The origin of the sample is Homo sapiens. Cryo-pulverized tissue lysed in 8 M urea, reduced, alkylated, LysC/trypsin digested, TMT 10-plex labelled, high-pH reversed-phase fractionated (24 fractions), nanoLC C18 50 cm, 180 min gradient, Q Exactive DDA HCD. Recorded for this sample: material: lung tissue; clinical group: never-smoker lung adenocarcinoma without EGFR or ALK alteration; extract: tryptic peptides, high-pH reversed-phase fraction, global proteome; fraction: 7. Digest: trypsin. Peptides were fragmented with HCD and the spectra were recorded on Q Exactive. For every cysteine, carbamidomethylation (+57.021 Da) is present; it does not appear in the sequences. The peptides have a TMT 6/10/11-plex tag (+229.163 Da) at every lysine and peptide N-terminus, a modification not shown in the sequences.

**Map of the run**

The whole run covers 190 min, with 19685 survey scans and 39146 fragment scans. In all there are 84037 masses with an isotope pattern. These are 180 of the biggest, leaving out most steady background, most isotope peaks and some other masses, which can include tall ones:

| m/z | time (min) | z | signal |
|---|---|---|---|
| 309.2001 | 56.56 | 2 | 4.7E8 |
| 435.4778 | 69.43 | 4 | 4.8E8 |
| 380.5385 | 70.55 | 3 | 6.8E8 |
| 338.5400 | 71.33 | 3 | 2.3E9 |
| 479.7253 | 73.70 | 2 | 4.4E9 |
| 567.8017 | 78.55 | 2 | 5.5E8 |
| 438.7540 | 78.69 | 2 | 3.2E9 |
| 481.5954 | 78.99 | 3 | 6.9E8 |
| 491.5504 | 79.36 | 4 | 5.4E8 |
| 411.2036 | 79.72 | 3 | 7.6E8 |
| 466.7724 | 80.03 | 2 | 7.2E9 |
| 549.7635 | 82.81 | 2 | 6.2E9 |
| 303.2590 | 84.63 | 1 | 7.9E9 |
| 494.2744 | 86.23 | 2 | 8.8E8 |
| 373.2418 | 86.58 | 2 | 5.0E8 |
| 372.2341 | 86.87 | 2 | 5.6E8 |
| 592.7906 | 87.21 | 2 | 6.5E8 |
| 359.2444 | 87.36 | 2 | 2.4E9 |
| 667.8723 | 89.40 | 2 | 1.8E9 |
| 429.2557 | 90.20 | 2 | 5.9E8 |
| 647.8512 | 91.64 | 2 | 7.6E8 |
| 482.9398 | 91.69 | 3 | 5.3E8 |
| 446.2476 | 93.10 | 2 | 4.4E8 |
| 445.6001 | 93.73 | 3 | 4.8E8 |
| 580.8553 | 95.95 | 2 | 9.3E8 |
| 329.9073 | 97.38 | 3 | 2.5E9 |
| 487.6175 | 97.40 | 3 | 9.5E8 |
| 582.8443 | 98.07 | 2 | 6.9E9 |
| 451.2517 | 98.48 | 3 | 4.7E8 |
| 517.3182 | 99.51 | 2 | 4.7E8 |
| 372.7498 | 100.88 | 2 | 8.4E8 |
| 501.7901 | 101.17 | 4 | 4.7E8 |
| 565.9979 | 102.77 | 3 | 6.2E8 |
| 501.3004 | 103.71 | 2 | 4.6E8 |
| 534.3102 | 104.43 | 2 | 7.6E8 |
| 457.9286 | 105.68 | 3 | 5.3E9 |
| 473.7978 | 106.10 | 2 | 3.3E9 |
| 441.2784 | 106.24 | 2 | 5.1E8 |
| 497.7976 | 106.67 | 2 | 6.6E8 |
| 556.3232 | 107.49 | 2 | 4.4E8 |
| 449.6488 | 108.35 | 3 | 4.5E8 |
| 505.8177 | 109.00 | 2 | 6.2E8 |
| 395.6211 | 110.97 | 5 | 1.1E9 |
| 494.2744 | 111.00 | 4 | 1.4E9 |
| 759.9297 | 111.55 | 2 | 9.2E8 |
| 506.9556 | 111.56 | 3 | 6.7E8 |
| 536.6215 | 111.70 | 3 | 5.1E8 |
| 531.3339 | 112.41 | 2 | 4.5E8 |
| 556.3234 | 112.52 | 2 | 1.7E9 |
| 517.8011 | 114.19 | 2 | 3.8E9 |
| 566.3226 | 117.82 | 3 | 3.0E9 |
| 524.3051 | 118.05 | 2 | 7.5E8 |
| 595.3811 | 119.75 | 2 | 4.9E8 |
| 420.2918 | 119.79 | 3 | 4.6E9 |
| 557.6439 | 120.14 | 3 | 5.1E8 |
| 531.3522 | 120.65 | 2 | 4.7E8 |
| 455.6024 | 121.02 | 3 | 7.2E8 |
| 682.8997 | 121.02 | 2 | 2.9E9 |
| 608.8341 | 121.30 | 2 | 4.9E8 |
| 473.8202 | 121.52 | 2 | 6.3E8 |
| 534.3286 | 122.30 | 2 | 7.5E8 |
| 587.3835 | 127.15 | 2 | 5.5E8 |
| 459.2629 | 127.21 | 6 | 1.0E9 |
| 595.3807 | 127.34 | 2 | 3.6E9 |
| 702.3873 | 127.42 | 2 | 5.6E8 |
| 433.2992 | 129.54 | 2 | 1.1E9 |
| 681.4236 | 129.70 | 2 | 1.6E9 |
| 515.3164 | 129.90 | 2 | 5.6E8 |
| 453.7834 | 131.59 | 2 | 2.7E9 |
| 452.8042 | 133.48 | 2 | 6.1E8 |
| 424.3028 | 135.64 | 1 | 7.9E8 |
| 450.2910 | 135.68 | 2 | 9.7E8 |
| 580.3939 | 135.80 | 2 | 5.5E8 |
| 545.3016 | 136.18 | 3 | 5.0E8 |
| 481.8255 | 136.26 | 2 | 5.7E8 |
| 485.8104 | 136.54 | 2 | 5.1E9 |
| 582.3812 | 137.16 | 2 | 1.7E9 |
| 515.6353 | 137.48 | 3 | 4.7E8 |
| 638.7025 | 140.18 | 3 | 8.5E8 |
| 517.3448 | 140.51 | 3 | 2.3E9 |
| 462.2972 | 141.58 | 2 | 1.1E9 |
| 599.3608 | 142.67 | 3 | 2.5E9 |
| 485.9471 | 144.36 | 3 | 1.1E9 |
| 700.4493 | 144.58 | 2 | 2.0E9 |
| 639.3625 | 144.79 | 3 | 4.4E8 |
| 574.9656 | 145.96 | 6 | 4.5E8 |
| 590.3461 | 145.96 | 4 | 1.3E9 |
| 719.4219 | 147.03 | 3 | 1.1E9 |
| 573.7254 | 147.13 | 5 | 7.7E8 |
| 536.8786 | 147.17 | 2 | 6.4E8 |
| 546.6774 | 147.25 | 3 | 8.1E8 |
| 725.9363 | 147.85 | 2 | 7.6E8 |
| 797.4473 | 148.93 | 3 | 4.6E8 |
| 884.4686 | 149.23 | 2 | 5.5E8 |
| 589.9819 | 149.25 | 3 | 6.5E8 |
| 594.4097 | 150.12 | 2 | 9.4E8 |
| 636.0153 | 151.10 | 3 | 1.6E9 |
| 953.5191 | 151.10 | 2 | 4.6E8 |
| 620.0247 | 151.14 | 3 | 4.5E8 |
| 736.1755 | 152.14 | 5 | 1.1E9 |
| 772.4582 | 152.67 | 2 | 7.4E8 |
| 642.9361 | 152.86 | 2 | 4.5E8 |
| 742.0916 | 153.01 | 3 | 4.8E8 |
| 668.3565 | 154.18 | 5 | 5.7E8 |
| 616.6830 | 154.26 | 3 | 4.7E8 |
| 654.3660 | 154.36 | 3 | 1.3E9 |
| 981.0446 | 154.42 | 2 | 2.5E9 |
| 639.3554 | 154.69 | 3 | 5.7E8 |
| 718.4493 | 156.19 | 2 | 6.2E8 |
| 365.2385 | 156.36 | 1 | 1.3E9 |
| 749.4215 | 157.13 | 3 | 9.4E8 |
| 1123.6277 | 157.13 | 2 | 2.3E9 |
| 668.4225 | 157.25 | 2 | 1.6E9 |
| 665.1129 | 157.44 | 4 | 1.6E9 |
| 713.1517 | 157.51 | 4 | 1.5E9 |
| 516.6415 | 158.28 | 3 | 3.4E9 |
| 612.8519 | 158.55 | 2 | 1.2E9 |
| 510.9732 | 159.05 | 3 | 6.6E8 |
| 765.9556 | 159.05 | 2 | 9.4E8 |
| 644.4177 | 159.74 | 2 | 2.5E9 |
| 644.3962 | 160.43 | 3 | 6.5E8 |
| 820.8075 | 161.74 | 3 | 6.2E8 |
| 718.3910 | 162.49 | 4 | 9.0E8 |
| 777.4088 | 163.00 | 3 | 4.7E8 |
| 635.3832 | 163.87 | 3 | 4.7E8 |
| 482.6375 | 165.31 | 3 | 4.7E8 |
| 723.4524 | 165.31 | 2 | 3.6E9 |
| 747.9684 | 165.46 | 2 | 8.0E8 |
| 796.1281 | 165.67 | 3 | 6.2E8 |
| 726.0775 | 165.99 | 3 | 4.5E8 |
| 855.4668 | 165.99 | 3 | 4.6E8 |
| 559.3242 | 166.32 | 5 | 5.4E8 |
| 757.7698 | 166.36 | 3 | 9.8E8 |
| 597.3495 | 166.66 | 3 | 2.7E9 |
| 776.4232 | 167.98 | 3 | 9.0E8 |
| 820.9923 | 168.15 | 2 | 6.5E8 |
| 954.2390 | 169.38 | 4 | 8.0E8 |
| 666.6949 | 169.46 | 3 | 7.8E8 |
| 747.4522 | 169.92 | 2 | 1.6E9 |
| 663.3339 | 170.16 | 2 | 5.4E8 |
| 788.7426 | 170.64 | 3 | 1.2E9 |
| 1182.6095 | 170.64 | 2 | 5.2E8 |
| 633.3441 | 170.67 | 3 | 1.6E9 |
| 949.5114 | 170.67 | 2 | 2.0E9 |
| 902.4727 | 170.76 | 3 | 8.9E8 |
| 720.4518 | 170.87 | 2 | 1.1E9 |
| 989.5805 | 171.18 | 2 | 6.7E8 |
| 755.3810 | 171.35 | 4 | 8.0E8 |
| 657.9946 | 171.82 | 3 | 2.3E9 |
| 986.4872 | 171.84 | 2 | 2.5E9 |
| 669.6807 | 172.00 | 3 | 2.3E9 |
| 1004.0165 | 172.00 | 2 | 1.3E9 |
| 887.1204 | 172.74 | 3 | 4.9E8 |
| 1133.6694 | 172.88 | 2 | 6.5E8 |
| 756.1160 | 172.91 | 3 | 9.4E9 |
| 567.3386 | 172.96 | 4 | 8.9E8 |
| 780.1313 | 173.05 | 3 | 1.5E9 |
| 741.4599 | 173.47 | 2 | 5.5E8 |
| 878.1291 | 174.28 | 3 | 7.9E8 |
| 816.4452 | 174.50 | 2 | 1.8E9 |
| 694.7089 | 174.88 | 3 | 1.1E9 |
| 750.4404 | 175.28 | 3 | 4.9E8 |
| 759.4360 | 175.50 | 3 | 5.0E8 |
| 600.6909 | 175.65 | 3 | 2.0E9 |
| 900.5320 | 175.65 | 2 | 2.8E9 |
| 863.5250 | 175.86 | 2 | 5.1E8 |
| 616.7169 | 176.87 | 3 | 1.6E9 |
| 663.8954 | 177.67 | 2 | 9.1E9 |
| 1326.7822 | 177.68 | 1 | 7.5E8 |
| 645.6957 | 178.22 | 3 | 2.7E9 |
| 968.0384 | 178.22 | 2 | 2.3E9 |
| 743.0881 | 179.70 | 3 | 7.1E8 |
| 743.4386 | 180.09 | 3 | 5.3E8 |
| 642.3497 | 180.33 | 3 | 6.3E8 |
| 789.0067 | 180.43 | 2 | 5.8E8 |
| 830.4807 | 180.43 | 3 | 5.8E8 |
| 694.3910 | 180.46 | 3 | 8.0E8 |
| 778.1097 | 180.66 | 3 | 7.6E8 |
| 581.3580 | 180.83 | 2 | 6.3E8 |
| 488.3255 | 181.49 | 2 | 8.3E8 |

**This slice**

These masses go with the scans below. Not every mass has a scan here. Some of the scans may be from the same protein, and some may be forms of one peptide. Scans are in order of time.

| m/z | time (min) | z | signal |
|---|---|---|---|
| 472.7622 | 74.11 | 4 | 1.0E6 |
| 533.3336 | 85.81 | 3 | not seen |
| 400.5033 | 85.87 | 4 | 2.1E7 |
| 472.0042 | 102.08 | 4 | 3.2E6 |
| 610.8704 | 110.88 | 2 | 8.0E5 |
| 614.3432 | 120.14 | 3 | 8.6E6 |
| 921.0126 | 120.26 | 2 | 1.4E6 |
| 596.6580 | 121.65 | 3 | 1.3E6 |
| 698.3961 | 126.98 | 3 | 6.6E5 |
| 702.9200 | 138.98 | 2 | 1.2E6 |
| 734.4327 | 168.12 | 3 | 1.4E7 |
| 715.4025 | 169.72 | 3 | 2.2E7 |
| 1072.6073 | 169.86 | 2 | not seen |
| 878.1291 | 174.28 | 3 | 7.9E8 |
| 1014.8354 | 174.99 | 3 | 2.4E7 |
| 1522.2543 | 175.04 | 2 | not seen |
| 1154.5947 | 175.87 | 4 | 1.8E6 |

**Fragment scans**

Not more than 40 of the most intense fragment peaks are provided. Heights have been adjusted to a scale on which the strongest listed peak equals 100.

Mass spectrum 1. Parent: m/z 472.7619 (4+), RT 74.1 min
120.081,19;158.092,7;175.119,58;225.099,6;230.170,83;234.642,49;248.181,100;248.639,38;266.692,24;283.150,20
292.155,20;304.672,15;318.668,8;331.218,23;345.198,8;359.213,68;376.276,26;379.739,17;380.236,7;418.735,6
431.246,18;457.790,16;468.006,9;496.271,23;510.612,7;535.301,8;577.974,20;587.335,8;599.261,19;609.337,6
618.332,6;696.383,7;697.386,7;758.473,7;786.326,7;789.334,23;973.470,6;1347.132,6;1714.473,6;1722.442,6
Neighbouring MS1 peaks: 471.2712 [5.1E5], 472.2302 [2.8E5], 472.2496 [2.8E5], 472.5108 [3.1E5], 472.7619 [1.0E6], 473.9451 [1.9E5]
Top candidate: EHSAFGDRPEKR as its M+1 isotope
P(correct): 0.99
Fragment matches:
* 120.081 = F immonium
* 158.092 = y_1-NH3
* 175.119 = y_1
* 225.099 = int HS
* 230.170 = whole tag
* 248.639 = b_2²⁺
* 266.692 = y_2²⁺
* 283.150 = b_3-H2O²⁺
* 292.155 = b_3²⁺
* 318.668 = b_4-H2O²⁺
* 359.213 = b_1
* 379.739 = y_4²⁺
* 457.790 = y_5²⁺
* 468.006 = precursor-H2O⁴⁺
* 496.271 = b_2
* 535.301 = y_7-NH3²⁺
* 696.383 = y_10²⁺
* 758.473 = y_4

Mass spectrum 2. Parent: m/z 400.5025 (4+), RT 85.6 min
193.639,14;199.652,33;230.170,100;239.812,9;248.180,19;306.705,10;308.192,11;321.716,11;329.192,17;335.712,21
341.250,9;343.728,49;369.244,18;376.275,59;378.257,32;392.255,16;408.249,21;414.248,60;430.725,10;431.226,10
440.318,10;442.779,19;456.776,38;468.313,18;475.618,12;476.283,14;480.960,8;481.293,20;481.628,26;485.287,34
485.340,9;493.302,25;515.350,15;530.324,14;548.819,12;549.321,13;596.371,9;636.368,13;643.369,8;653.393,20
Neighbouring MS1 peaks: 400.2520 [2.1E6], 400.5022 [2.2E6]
Top candidate: RVQGLEGPRK as its M+1 isotope
P(correct): 0.99
Fragment matches:
* 193.639 = b_1²⁺
* 230.170 = whole tag
* 306.705 = y_3-NH3²⁺
* 335.712 = b_4²⁺
* 343.728 = y_4²⁺
* 376.275 = y_1
* 392.255 = b_5²⁺
* 408.249 = y_5²⁺
* 456.776 = b_6²⁺
* 468.313 = b_2-NH3
* 476.283 = b_7-H2O²⁺
* 485.287 = b_7²⁺
* 485.340 = b_2
* 493.302 = y_7²⁺
* 515.350 = y_2-NH3
* 548.819 = y_8-NH3²⁺
* 549.321 = y_8-NH3²⁺+i
* 596.371 = b_3-NH3
* 653.393 = b_4-NH3

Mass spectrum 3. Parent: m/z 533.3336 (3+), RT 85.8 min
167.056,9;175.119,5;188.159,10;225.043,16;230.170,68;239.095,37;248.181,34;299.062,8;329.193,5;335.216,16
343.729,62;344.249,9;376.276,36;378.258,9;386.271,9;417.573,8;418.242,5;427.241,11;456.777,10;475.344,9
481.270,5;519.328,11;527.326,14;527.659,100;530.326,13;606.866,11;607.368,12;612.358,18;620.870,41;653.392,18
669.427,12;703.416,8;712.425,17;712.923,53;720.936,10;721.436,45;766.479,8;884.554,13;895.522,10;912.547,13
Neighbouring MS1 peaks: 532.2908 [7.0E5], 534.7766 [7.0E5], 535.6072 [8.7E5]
Top candidate: RVQGLEGPRK
P(correct): 0.85
Alternatives: another sequence or form (confidence 0.15)
Fragment matches:
* 230.170 = whole tag
* 335.216 = y_4-NH3²⁺
* 343.729 = y_4²⁺
* 376.276 = y_1
* 386.271 = b_1
* 456.777 = b_6²⁺
* 527.326 = precursor-H2O³⁺
* 527.659 = precursor-NH3³⁺
* 606.866 = y_9²⁺
* 607.368 = y_9²⁺+i
* 653.392 = b_4-NH3
* 669.427 = y_4-NH3
* 766.479 = b_5-NH3
* 884.554 = a_6
* 895.522 = b_6-NH3
* 912.547 = b_6

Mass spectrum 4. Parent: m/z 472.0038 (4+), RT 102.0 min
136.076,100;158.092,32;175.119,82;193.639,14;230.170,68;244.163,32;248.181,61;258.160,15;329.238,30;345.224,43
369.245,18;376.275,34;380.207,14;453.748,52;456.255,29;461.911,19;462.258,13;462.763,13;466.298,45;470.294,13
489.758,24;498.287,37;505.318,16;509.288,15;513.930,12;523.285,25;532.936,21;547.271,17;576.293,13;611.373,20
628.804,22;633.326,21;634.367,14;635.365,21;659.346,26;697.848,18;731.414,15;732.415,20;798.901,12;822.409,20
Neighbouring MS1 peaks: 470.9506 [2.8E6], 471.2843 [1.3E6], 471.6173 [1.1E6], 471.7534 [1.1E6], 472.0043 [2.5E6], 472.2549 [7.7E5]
Top candidate: RELYDRYGEQGLR as its M+1 isotope
P(correct): 0.99
Fragment matches:
* 136.076 = Y immonium
* 158.092 = y_1-NH3
* 175.119 = y_1
* 193.639 = b_1²⁺
* 230.170 = whole tag
* 258.160 = b_2²⁺
* 345.224 = y_3
* 453.748 = b_5²⁺
* 456.255 = y_4-NH3
* 489.758 = y_8²⁺
* 498.287 = b_2-NH3
* 513.930 = b_10³⁺
* 523.285 = b_6-NH3²⁺
* 532.936 = b_11³⁺
* 547.271 = y_9²⁺
* 611.373 = b_3-NH3
* 628.804 = y_10²⁺
* 633.326 = b_8-NH3²⁺
* 659.346 = y_6
* 697.848 = b_9-NH3²⁺
* 798.901 = b_11²⁺
* 822.409 = y_7

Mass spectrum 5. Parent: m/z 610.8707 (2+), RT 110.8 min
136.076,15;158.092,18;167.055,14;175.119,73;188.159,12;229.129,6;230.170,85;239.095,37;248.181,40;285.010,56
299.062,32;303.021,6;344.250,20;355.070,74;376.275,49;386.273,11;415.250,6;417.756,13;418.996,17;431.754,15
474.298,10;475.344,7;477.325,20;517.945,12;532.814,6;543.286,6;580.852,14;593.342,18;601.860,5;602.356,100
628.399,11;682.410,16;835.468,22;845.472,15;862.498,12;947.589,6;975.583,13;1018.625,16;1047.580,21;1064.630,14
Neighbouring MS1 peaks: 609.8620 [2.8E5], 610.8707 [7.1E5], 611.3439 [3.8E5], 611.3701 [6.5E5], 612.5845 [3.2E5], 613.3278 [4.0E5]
Top candidate: RLEAYLAR
P(correct): 0.98
Fragment matches:
* 136.076 = Y immonium
* 158.092 = y_1-NH3
* 175.119 = y_1
* 229.129 = y_2-NH3
* 230.170 = whole tag
* 386.273 = b_1
* 431.754 = b_5²⁺
* 593.342 = y_5
* 601.860 = precursor-H2O²⁺
* 602.356 = precursor-NH3²⁺
* 628.399 = b_3
* 682.410 = b_4-NH3
* 835.468 = y_7
* 845.472 = b_5-NH3
* 862.498 = b_5
* 947.589 = a_6
* 975.583 = b_6

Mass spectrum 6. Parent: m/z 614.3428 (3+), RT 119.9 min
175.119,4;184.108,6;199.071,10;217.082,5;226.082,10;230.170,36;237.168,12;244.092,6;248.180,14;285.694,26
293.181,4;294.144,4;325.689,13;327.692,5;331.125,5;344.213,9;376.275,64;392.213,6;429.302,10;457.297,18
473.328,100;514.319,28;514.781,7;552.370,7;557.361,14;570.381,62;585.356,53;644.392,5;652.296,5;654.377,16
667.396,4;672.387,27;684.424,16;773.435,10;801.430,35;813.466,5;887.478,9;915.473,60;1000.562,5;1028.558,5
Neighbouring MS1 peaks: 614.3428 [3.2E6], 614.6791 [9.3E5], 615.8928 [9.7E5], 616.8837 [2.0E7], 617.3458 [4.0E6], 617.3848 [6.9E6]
Top candidate: GGIGASENLENPPK
P(correct): 0.99
Fragment matches:
* 199.071 = int SE-H2O
* 217.082 = int SE
* 226.082 = int EN-H2O
* 230.170 = whole tag
* 237.168 = y_2²⁺
* 244.092 = int EN
* 285.694 = y_3²⁺
* 331.125 = int SEN
* 344.213 = b_2
* 376.275 = y_1
* 429.302 = a_3
* 457.297 = b_3
* 473.328 = y_2
* 514.319 = b_4
* 552.370 = y_3-H2O
* 557.361 = a_5
* 570.381 = y_3
* 585.356 = b_5
* 644.392 = a_6
* 654.377 = b_6-H2O
* 667.396 = y_4-NH3
* 672.387 = b_6
* 684.424 = y_4
* 773.435 = a_7
* 801.430 = b_7
* 813.466 = y_5
* 887.478 = a_8
* 915.473 = b_8
* 1000.562 = a_9
* 1028.558 = b_9

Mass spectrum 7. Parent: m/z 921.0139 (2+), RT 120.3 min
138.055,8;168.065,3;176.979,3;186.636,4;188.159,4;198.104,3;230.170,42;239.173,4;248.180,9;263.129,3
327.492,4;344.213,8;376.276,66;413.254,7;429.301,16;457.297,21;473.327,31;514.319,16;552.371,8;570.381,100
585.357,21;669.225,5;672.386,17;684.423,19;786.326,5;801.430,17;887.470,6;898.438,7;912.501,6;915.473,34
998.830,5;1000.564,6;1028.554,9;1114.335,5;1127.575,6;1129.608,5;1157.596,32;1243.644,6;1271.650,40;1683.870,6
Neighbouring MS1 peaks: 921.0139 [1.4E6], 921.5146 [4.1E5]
Same neutral mass as scan 6, in a different charge state and at about the same time. Recurring here: scan 6's b_6, b_7, b_8, b_9, y_1, y_2, y_3 and y_4.
Top candidate: GGIGASENLENPPK
P(correct): 0.99
Fragment matches:
* 230.170 = whole tag
* 344.213 = b_2
* 376.276 = y_1
* 429.301 = a_3
* 457.297 = b_3
* 473.327 = y_2
* 514.319 = b_4
* 552.371 = y_3-H2O
* 570.381 = y_3
* 585.357 = b_5
* 672.386 = b_6
* 684.423 = y_4
* 801.430 = b_7
* 898.438 = b_8-NH3
* 912.501 = precursor-NH3²⁺
* 915.473 = b_8
* 1000.564 = a_9
* 1028.554 = b_9
* 1129.608 = a_10
* 1157.596 = b_10
* 1243.644 = a_11
* 1271.650 = b_11

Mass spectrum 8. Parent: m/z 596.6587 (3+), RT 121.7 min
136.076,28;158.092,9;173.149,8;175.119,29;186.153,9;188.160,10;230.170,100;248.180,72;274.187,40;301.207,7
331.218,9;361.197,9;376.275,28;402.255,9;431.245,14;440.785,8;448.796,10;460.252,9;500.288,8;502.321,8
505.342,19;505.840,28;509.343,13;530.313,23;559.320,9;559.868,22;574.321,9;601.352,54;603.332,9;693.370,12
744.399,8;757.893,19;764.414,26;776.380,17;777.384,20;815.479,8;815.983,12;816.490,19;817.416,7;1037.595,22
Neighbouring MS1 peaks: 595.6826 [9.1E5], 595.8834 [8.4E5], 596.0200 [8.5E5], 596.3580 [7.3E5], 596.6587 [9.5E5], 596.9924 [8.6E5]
Top candidate: PFEADRANVVGEVR
P(correct): 0.99
Fragment matches:
* 158.092 = y_1-NH3
* 175.119 = y_1
* 230.170 = whole tag
* 274.187 = y_2
* 460.252 = y_4
* 500.288 = y_9²⁺
* 559.320 = y_5
* 603.332 = b_3
* 693.370 = b_11²⁺
* 757.893 = b_12²⁺

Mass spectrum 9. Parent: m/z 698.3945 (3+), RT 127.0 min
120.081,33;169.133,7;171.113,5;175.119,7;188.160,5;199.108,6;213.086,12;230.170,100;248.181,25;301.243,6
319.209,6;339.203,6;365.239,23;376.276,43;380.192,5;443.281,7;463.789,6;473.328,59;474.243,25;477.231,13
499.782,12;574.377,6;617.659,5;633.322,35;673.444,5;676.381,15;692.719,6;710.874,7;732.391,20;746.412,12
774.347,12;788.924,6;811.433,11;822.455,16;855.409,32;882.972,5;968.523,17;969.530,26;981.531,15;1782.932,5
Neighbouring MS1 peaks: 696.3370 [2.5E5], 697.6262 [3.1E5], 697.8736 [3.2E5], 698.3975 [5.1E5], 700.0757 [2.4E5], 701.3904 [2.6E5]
Top candidate: VNNGIRDFSTSVTPK
P(correct): 0.95
Fragment matches:
* 120.081 = F immonium
* 230.170 = whole tag
* 301.243 = a_1
* 376.276 = y_1
* 443.281 = b_2
* 473.328 = y_2
* 499.782 = b_7²⁺
* 574.377 = y_3
* 673.444 = y_4
* 692.719 = precursor-NH3³⁺
* 710.874 = b_11²⁺
* 882.972 = y_14²⁺
* 981.531 = b_7-NH3

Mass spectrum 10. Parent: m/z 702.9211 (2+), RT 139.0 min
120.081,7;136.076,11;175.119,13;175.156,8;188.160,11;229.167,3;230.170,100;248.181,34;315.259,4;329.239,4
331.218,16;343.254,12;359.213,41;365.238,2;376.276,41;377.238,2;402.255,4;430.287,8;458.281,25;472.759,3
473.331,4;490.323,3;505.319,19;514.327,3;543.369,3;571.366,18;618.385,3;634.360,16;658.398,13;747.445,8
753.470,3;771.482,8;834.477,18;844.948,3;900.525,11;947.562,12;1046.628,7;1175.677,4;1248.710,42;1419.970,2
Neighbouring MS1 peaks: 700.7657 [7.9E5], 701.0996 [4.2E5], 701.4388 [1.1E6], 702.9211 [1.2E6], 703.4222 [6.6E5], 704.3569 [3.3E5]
Top candidate: EVLSLEEK
P(correct): 0.99
Fragment matches:
* 230.170 = whole tag
* 331.218 = a_1
* 359.213 = b_1
* 376.276 = y_1
* 430.287 = a_2
* 458.281 = b_2
* 505.319 = y_2
* 543.369 = a_3
* 571.366 = b_3
* 634.360 = y_3
* 658.398 = b_4
* 747.445 = y_4
* 753.470 = b_5-H2O
* 771.482 = b_5
* 834.477 = y_5
* 900.525 = b_6
* 947.562 = y_6
* 1046.628 = y_7

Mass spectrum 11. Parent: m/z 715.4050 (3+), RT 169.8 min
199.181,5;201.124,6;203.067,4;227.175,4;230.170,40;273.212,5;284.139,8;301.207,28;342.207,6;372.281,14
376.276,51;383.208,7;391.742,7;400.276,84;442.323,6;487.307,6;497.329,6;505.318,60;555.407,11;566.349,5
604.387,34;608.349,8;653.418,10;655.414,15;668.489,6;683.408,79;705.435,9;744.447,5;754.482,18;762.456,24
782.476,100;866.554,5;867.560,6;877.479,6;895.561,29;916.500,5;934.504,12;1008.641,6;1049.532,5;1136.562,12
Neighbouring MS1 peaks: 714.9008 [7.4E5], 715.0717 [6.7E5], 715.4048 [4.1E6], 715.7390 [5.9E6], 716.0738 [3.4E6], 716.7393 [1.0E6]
Top candidate: AVPWVILSDGDGTVEK
P(correct): 0.99
Fragment matches:
* 199.181 = int IL-CO
* 201.124 = int LS
* 203.067 = int SD
* 227.175 = int IL
* 230.170 = whole tag
* 273.212 = a_1
* 284.139 = int PW
* 301.207 = b_1
* 372.281 = a_2
* 376.276 = y_1
* 383.208 = int VPW
* 400.276 = b_2
* 487.307 = y_2-H2O
* 497.329 = b_3
* 505.318 = y_2
* 604.387 = y_3
* 655.414 = a_4
* 683.408 = b_4
* 705.435 = y_4
* 744.447 = y_5-H2O
* 754.482 = a_5
* 762.456 = y_5
* 782.476 = b_5
* 867.560 = a_6
* 877.479 = y_6
* 895.561 = b_6
* 916.500 = y_7-H2O
* 934.504 = y_7
* 1008.641 = b_7
* 1049.532 = y_8
* 1136.562 = y_9

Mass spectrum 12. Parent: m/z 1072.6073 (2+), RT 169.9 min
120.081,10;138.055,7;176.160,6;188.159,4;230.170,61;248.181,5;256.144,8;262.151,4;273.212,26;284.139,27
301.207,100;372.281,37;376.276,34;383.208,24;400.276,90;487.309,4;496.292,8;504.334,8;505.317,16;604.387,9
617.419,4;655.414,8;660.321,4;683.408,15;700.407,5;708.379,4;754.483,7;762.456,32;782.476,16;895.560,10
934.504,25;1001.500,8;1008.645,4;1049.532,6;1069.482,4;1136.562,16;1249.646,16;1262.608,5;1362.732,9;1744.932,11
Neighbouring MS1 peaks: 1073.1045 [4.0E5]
Same neutral mass as scan 11, at another charge and at about the same time. Recurring here: that scan's b_7, y_1, y_2, y_3, y_5, y_7, y_8 and y_9.
Top candidate: AVPWVILSDGDGTVEK
P(correct): 0.99
Fragment matches:
* 230.170 = whole tag
* 256.144 = int PW-CO
* 273.212 = a_1
* 284.139 = int PW
* 301.207 = b_1
* 372.281 = a_2
* 376.276 = y_1
* 383.208 = int VPW
* 400.276 = b_2
* 487.309 = y_2-H2O
* 496.292 = int PWVI
* 505.317 = y_2
* 604.387 = y_3
* 655.414 = a_4
* 683.408 = b_4
* 754.483 = a_5
* 762.456 = y_5
* 782.476 = b_5
* 895.560 = b_6
* 934.504 = y_7
* 1008.645 = b_7
* 1049.532 = y_8
* 1136.562 = y_9
* 1249.646 = y_10
* 1362.732 = y_11
* 1744.932 = y_14

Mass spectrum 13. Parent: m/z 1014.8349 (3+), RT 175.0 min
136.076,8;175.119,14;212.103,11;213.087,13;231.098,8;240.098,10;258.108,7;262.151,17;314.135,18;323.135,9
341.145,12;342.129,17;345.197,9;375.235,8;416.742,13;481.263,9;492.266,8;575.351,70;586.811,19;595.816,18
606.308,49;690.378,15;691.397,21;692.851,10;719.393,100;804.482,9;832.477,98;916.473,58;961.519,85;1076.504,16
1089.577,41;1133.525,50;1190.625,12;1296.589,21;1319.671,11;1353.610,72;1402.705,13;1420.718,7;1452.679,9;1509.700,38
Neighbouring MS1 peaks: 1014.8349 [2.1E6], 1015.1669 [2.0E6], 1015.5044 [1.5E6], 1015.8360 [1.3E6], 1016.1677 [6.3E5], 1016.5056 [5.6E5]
Top candidate: DFNLLEQTETLGVGYGCPEDSLISR
P(correct): 0.99
Fragment matches:
* 136.076 = Y immonium
* 175.119 = y_1
* 213.087 = int TE-H2O
* 231.098 = int TE
* 240.098 = int EQ-H2O
* 258.108 = int EQ
* 262.151 = y_2
* 342.129 = int PED
* 345.197 = b_1
* 375.235 = y_3
* 492.266 = b_2
* 575.351 = y_5
* 606.308 = b_3
* 690.378 = y_6
* 691.397 = a_4
* 719.393 = b_4
* 804.482 = a_5
* 832.477 = b_5
* 916.473 = y_8
* 961.519 = b_6
* 1076.504 = y_9
* 1089.577 = b_7
* 1133.525 = y_10
* 1190.625 = b_8
* 1296.589 = y_11
* 1319.671 = b_9
* 1353.610 = y_12
* 1402.705 = b_10-H2O
* 1420.718 = b_10
* 1452.679 = y_13
* 1509.700 = y_14

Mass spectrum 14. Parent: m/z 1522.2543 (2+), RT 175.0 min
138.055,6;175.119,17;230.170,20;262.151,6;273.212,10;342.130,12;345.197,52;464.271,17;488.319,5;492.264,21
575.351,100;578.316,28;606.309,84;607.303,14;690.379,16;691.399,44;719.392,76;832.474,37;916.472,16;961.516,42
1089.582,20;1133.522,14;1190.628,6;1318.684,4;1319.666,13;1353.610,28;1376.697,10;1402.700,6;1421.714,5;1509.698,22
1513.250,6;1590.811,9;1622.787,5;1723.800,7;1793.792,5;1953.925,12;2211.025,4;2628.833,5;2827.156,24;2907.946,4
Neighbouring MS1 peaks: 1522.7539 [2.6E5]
Top candidate: DFNLLEQTETLGVGYGCPEDSLISR as its M+1 isotope
P(correct): 0.99
Fragment matches:
* 175.119 = y_1
* 230.170 = whole tag
* 262.151 = y_2
* 342.130 = int PED
* 345.197 = b_1
* 464.271 = a_2
* 488.319 = y_4
* 492.264 = b_2
* 575.351 = y_5
* 578.316 = a_3
* 606.309 = b_3
* 690.379 = y_6
* 691.399 = a_4
* 719.392 = b_4
* 832.474 = b_5
* 916.472 = y_8
* 961.516 = b_6
* 1089.582 = b_7
* 1133.522 = y_10
* 1190.628 = b_8
* 1319.666 = b_9
* 1353.610 = y_12
* 1402.700 = b_10-H2O
* 1509.698 = y_14
* 1513.250 = precursor-NH3²⁺
* 1590.811 = b_12
* 1622.787 = y_15
* 1953.925 = y_18
* 2211.025 = y_20

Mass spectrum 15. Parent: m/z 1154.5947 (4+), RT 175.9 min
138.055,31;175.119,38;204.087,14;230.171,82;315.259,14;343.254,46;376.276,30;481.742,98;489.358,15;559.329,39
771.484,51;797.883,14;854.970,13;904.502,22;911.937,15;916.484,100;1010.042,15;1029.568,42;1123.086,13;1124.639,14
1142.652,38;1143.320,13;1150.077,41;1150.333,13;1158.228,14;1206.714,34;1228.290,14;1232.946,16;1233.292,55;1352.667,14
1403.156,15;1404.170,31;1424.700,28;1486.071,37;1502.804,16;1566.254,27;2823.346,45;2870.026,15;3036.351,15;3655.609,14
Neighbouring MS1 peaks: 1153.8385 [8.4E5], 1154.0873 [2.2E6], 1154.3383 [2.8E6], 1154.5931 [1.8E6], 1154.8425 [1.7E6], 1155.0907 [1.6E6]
Top candidate: LSELEDLLPSRPEVPNIIGETEEVELQEFDSTRGSGGGQR as its M+3 isotope
P(correct): 0.85
Alternatives: another sequence or form (confidence 0.15)
Fragment matches:
* 175.119 = y_1
* 230.171 = whole tag
* 315.259 = a_1
* 343.254 = b_1
* 481.742 = y_10²⁺
* 559.329 = b_3
* 797.883 = y_15²⁺
* 854.970 = b_13²⁺
* 904.502 = b_14²⁺
* 911.937 = y_17²⁺
* 916.484 = b_6
* 1010.042 = b_16²⁺
* 1029.568 = b_7
* 1124.639 = b_8-H2O
* 1142.652 = b_8
* 1232.946 = y_34³⁺
* 1403.156 = y_26²⁺

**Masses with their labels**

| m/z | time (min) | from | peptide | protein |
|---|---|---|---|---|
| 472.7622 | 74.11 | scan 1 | EHSAFGDRPEKR as its M+1 isotope | SEC16A |
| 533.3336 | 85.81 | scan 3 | RVQGLEGPRK | NES |
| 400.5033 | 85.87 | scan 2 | RVQGLEGPRK as its M+1 isotope | NES |
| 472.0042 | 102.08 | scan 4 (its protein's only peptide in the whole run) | RELYDRYGEQGLR as its M+1 isotope | DNAJA2 (rests on one peptide) |
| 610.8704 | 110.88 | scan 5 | RLEAYLAR | NES |
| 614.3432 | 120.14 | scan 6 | GGIGASENLENPPK | SEC16A |
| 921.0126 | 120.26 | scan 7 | GGIGASENLENPPK | SEC16A |
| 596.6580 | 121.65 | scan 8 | PFEADRANVVGEVR | SEC16A |
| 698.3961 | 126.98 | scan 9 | VNNGIRDFSTSVTPK | LAMA4 |
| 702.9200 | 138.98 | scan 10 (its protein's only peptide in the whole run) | EVLSLEEK | GFPT2 (or a close relative) (rests on one peptide) |
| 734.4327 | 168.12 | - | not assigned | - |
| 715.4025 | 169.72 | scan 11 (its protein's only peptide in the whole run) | AVPWVILSDGDGTVEK | CANT1 (rests on one peptide) |
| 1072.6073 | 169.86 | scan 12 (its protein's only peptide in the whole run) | AVPWVILSDGDGTVEK | CANT1 (rests on one peptide) |
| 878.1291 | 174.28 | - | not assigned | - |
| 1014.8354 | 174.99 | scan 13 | DFNLLEQTETLGVGYGCPEDSLISR | LAMA4 |
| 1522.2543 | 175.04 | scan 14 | DFNLLEQTETLGVGYGCPEDSLISR as its M+1 isotope | LAMA4 |
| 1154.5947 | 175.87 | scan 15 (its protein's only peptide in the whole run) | LSELEDLLPSRPEVPNIIGETEEVELQEFDSTRGSGGGQR as its M+3 isotope | DNAJA2 (rests on one peptide) |

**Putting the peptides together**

- Scans 1, 6, 7 and 8: 3 peptides of Protein transport protein Sec16A (SEC16A, O15027). These scans cover residues 623-636, 783-796 and 1303-1314 of its 2357 residues.
- Scans 2, 3 and 5: 2 peptides of Nestin (NES, P48681). These scans cover residues 18-25 and 1133-1142 of its 1621 residues.
- Scans 4 and 15: 2 peptides of DnaJ homolog subfamily A member 2 (DNAJA2, O60884). These scans cover residues 63-75 and 348-387 of its 412 residues.
- Scans 9, 13 and 14: 2 peptides of Laminin subunit alpha-4 (LAMA4, Q16363). These scans cover residues 1211-1235 and 1709-1723 of its 1823 residues.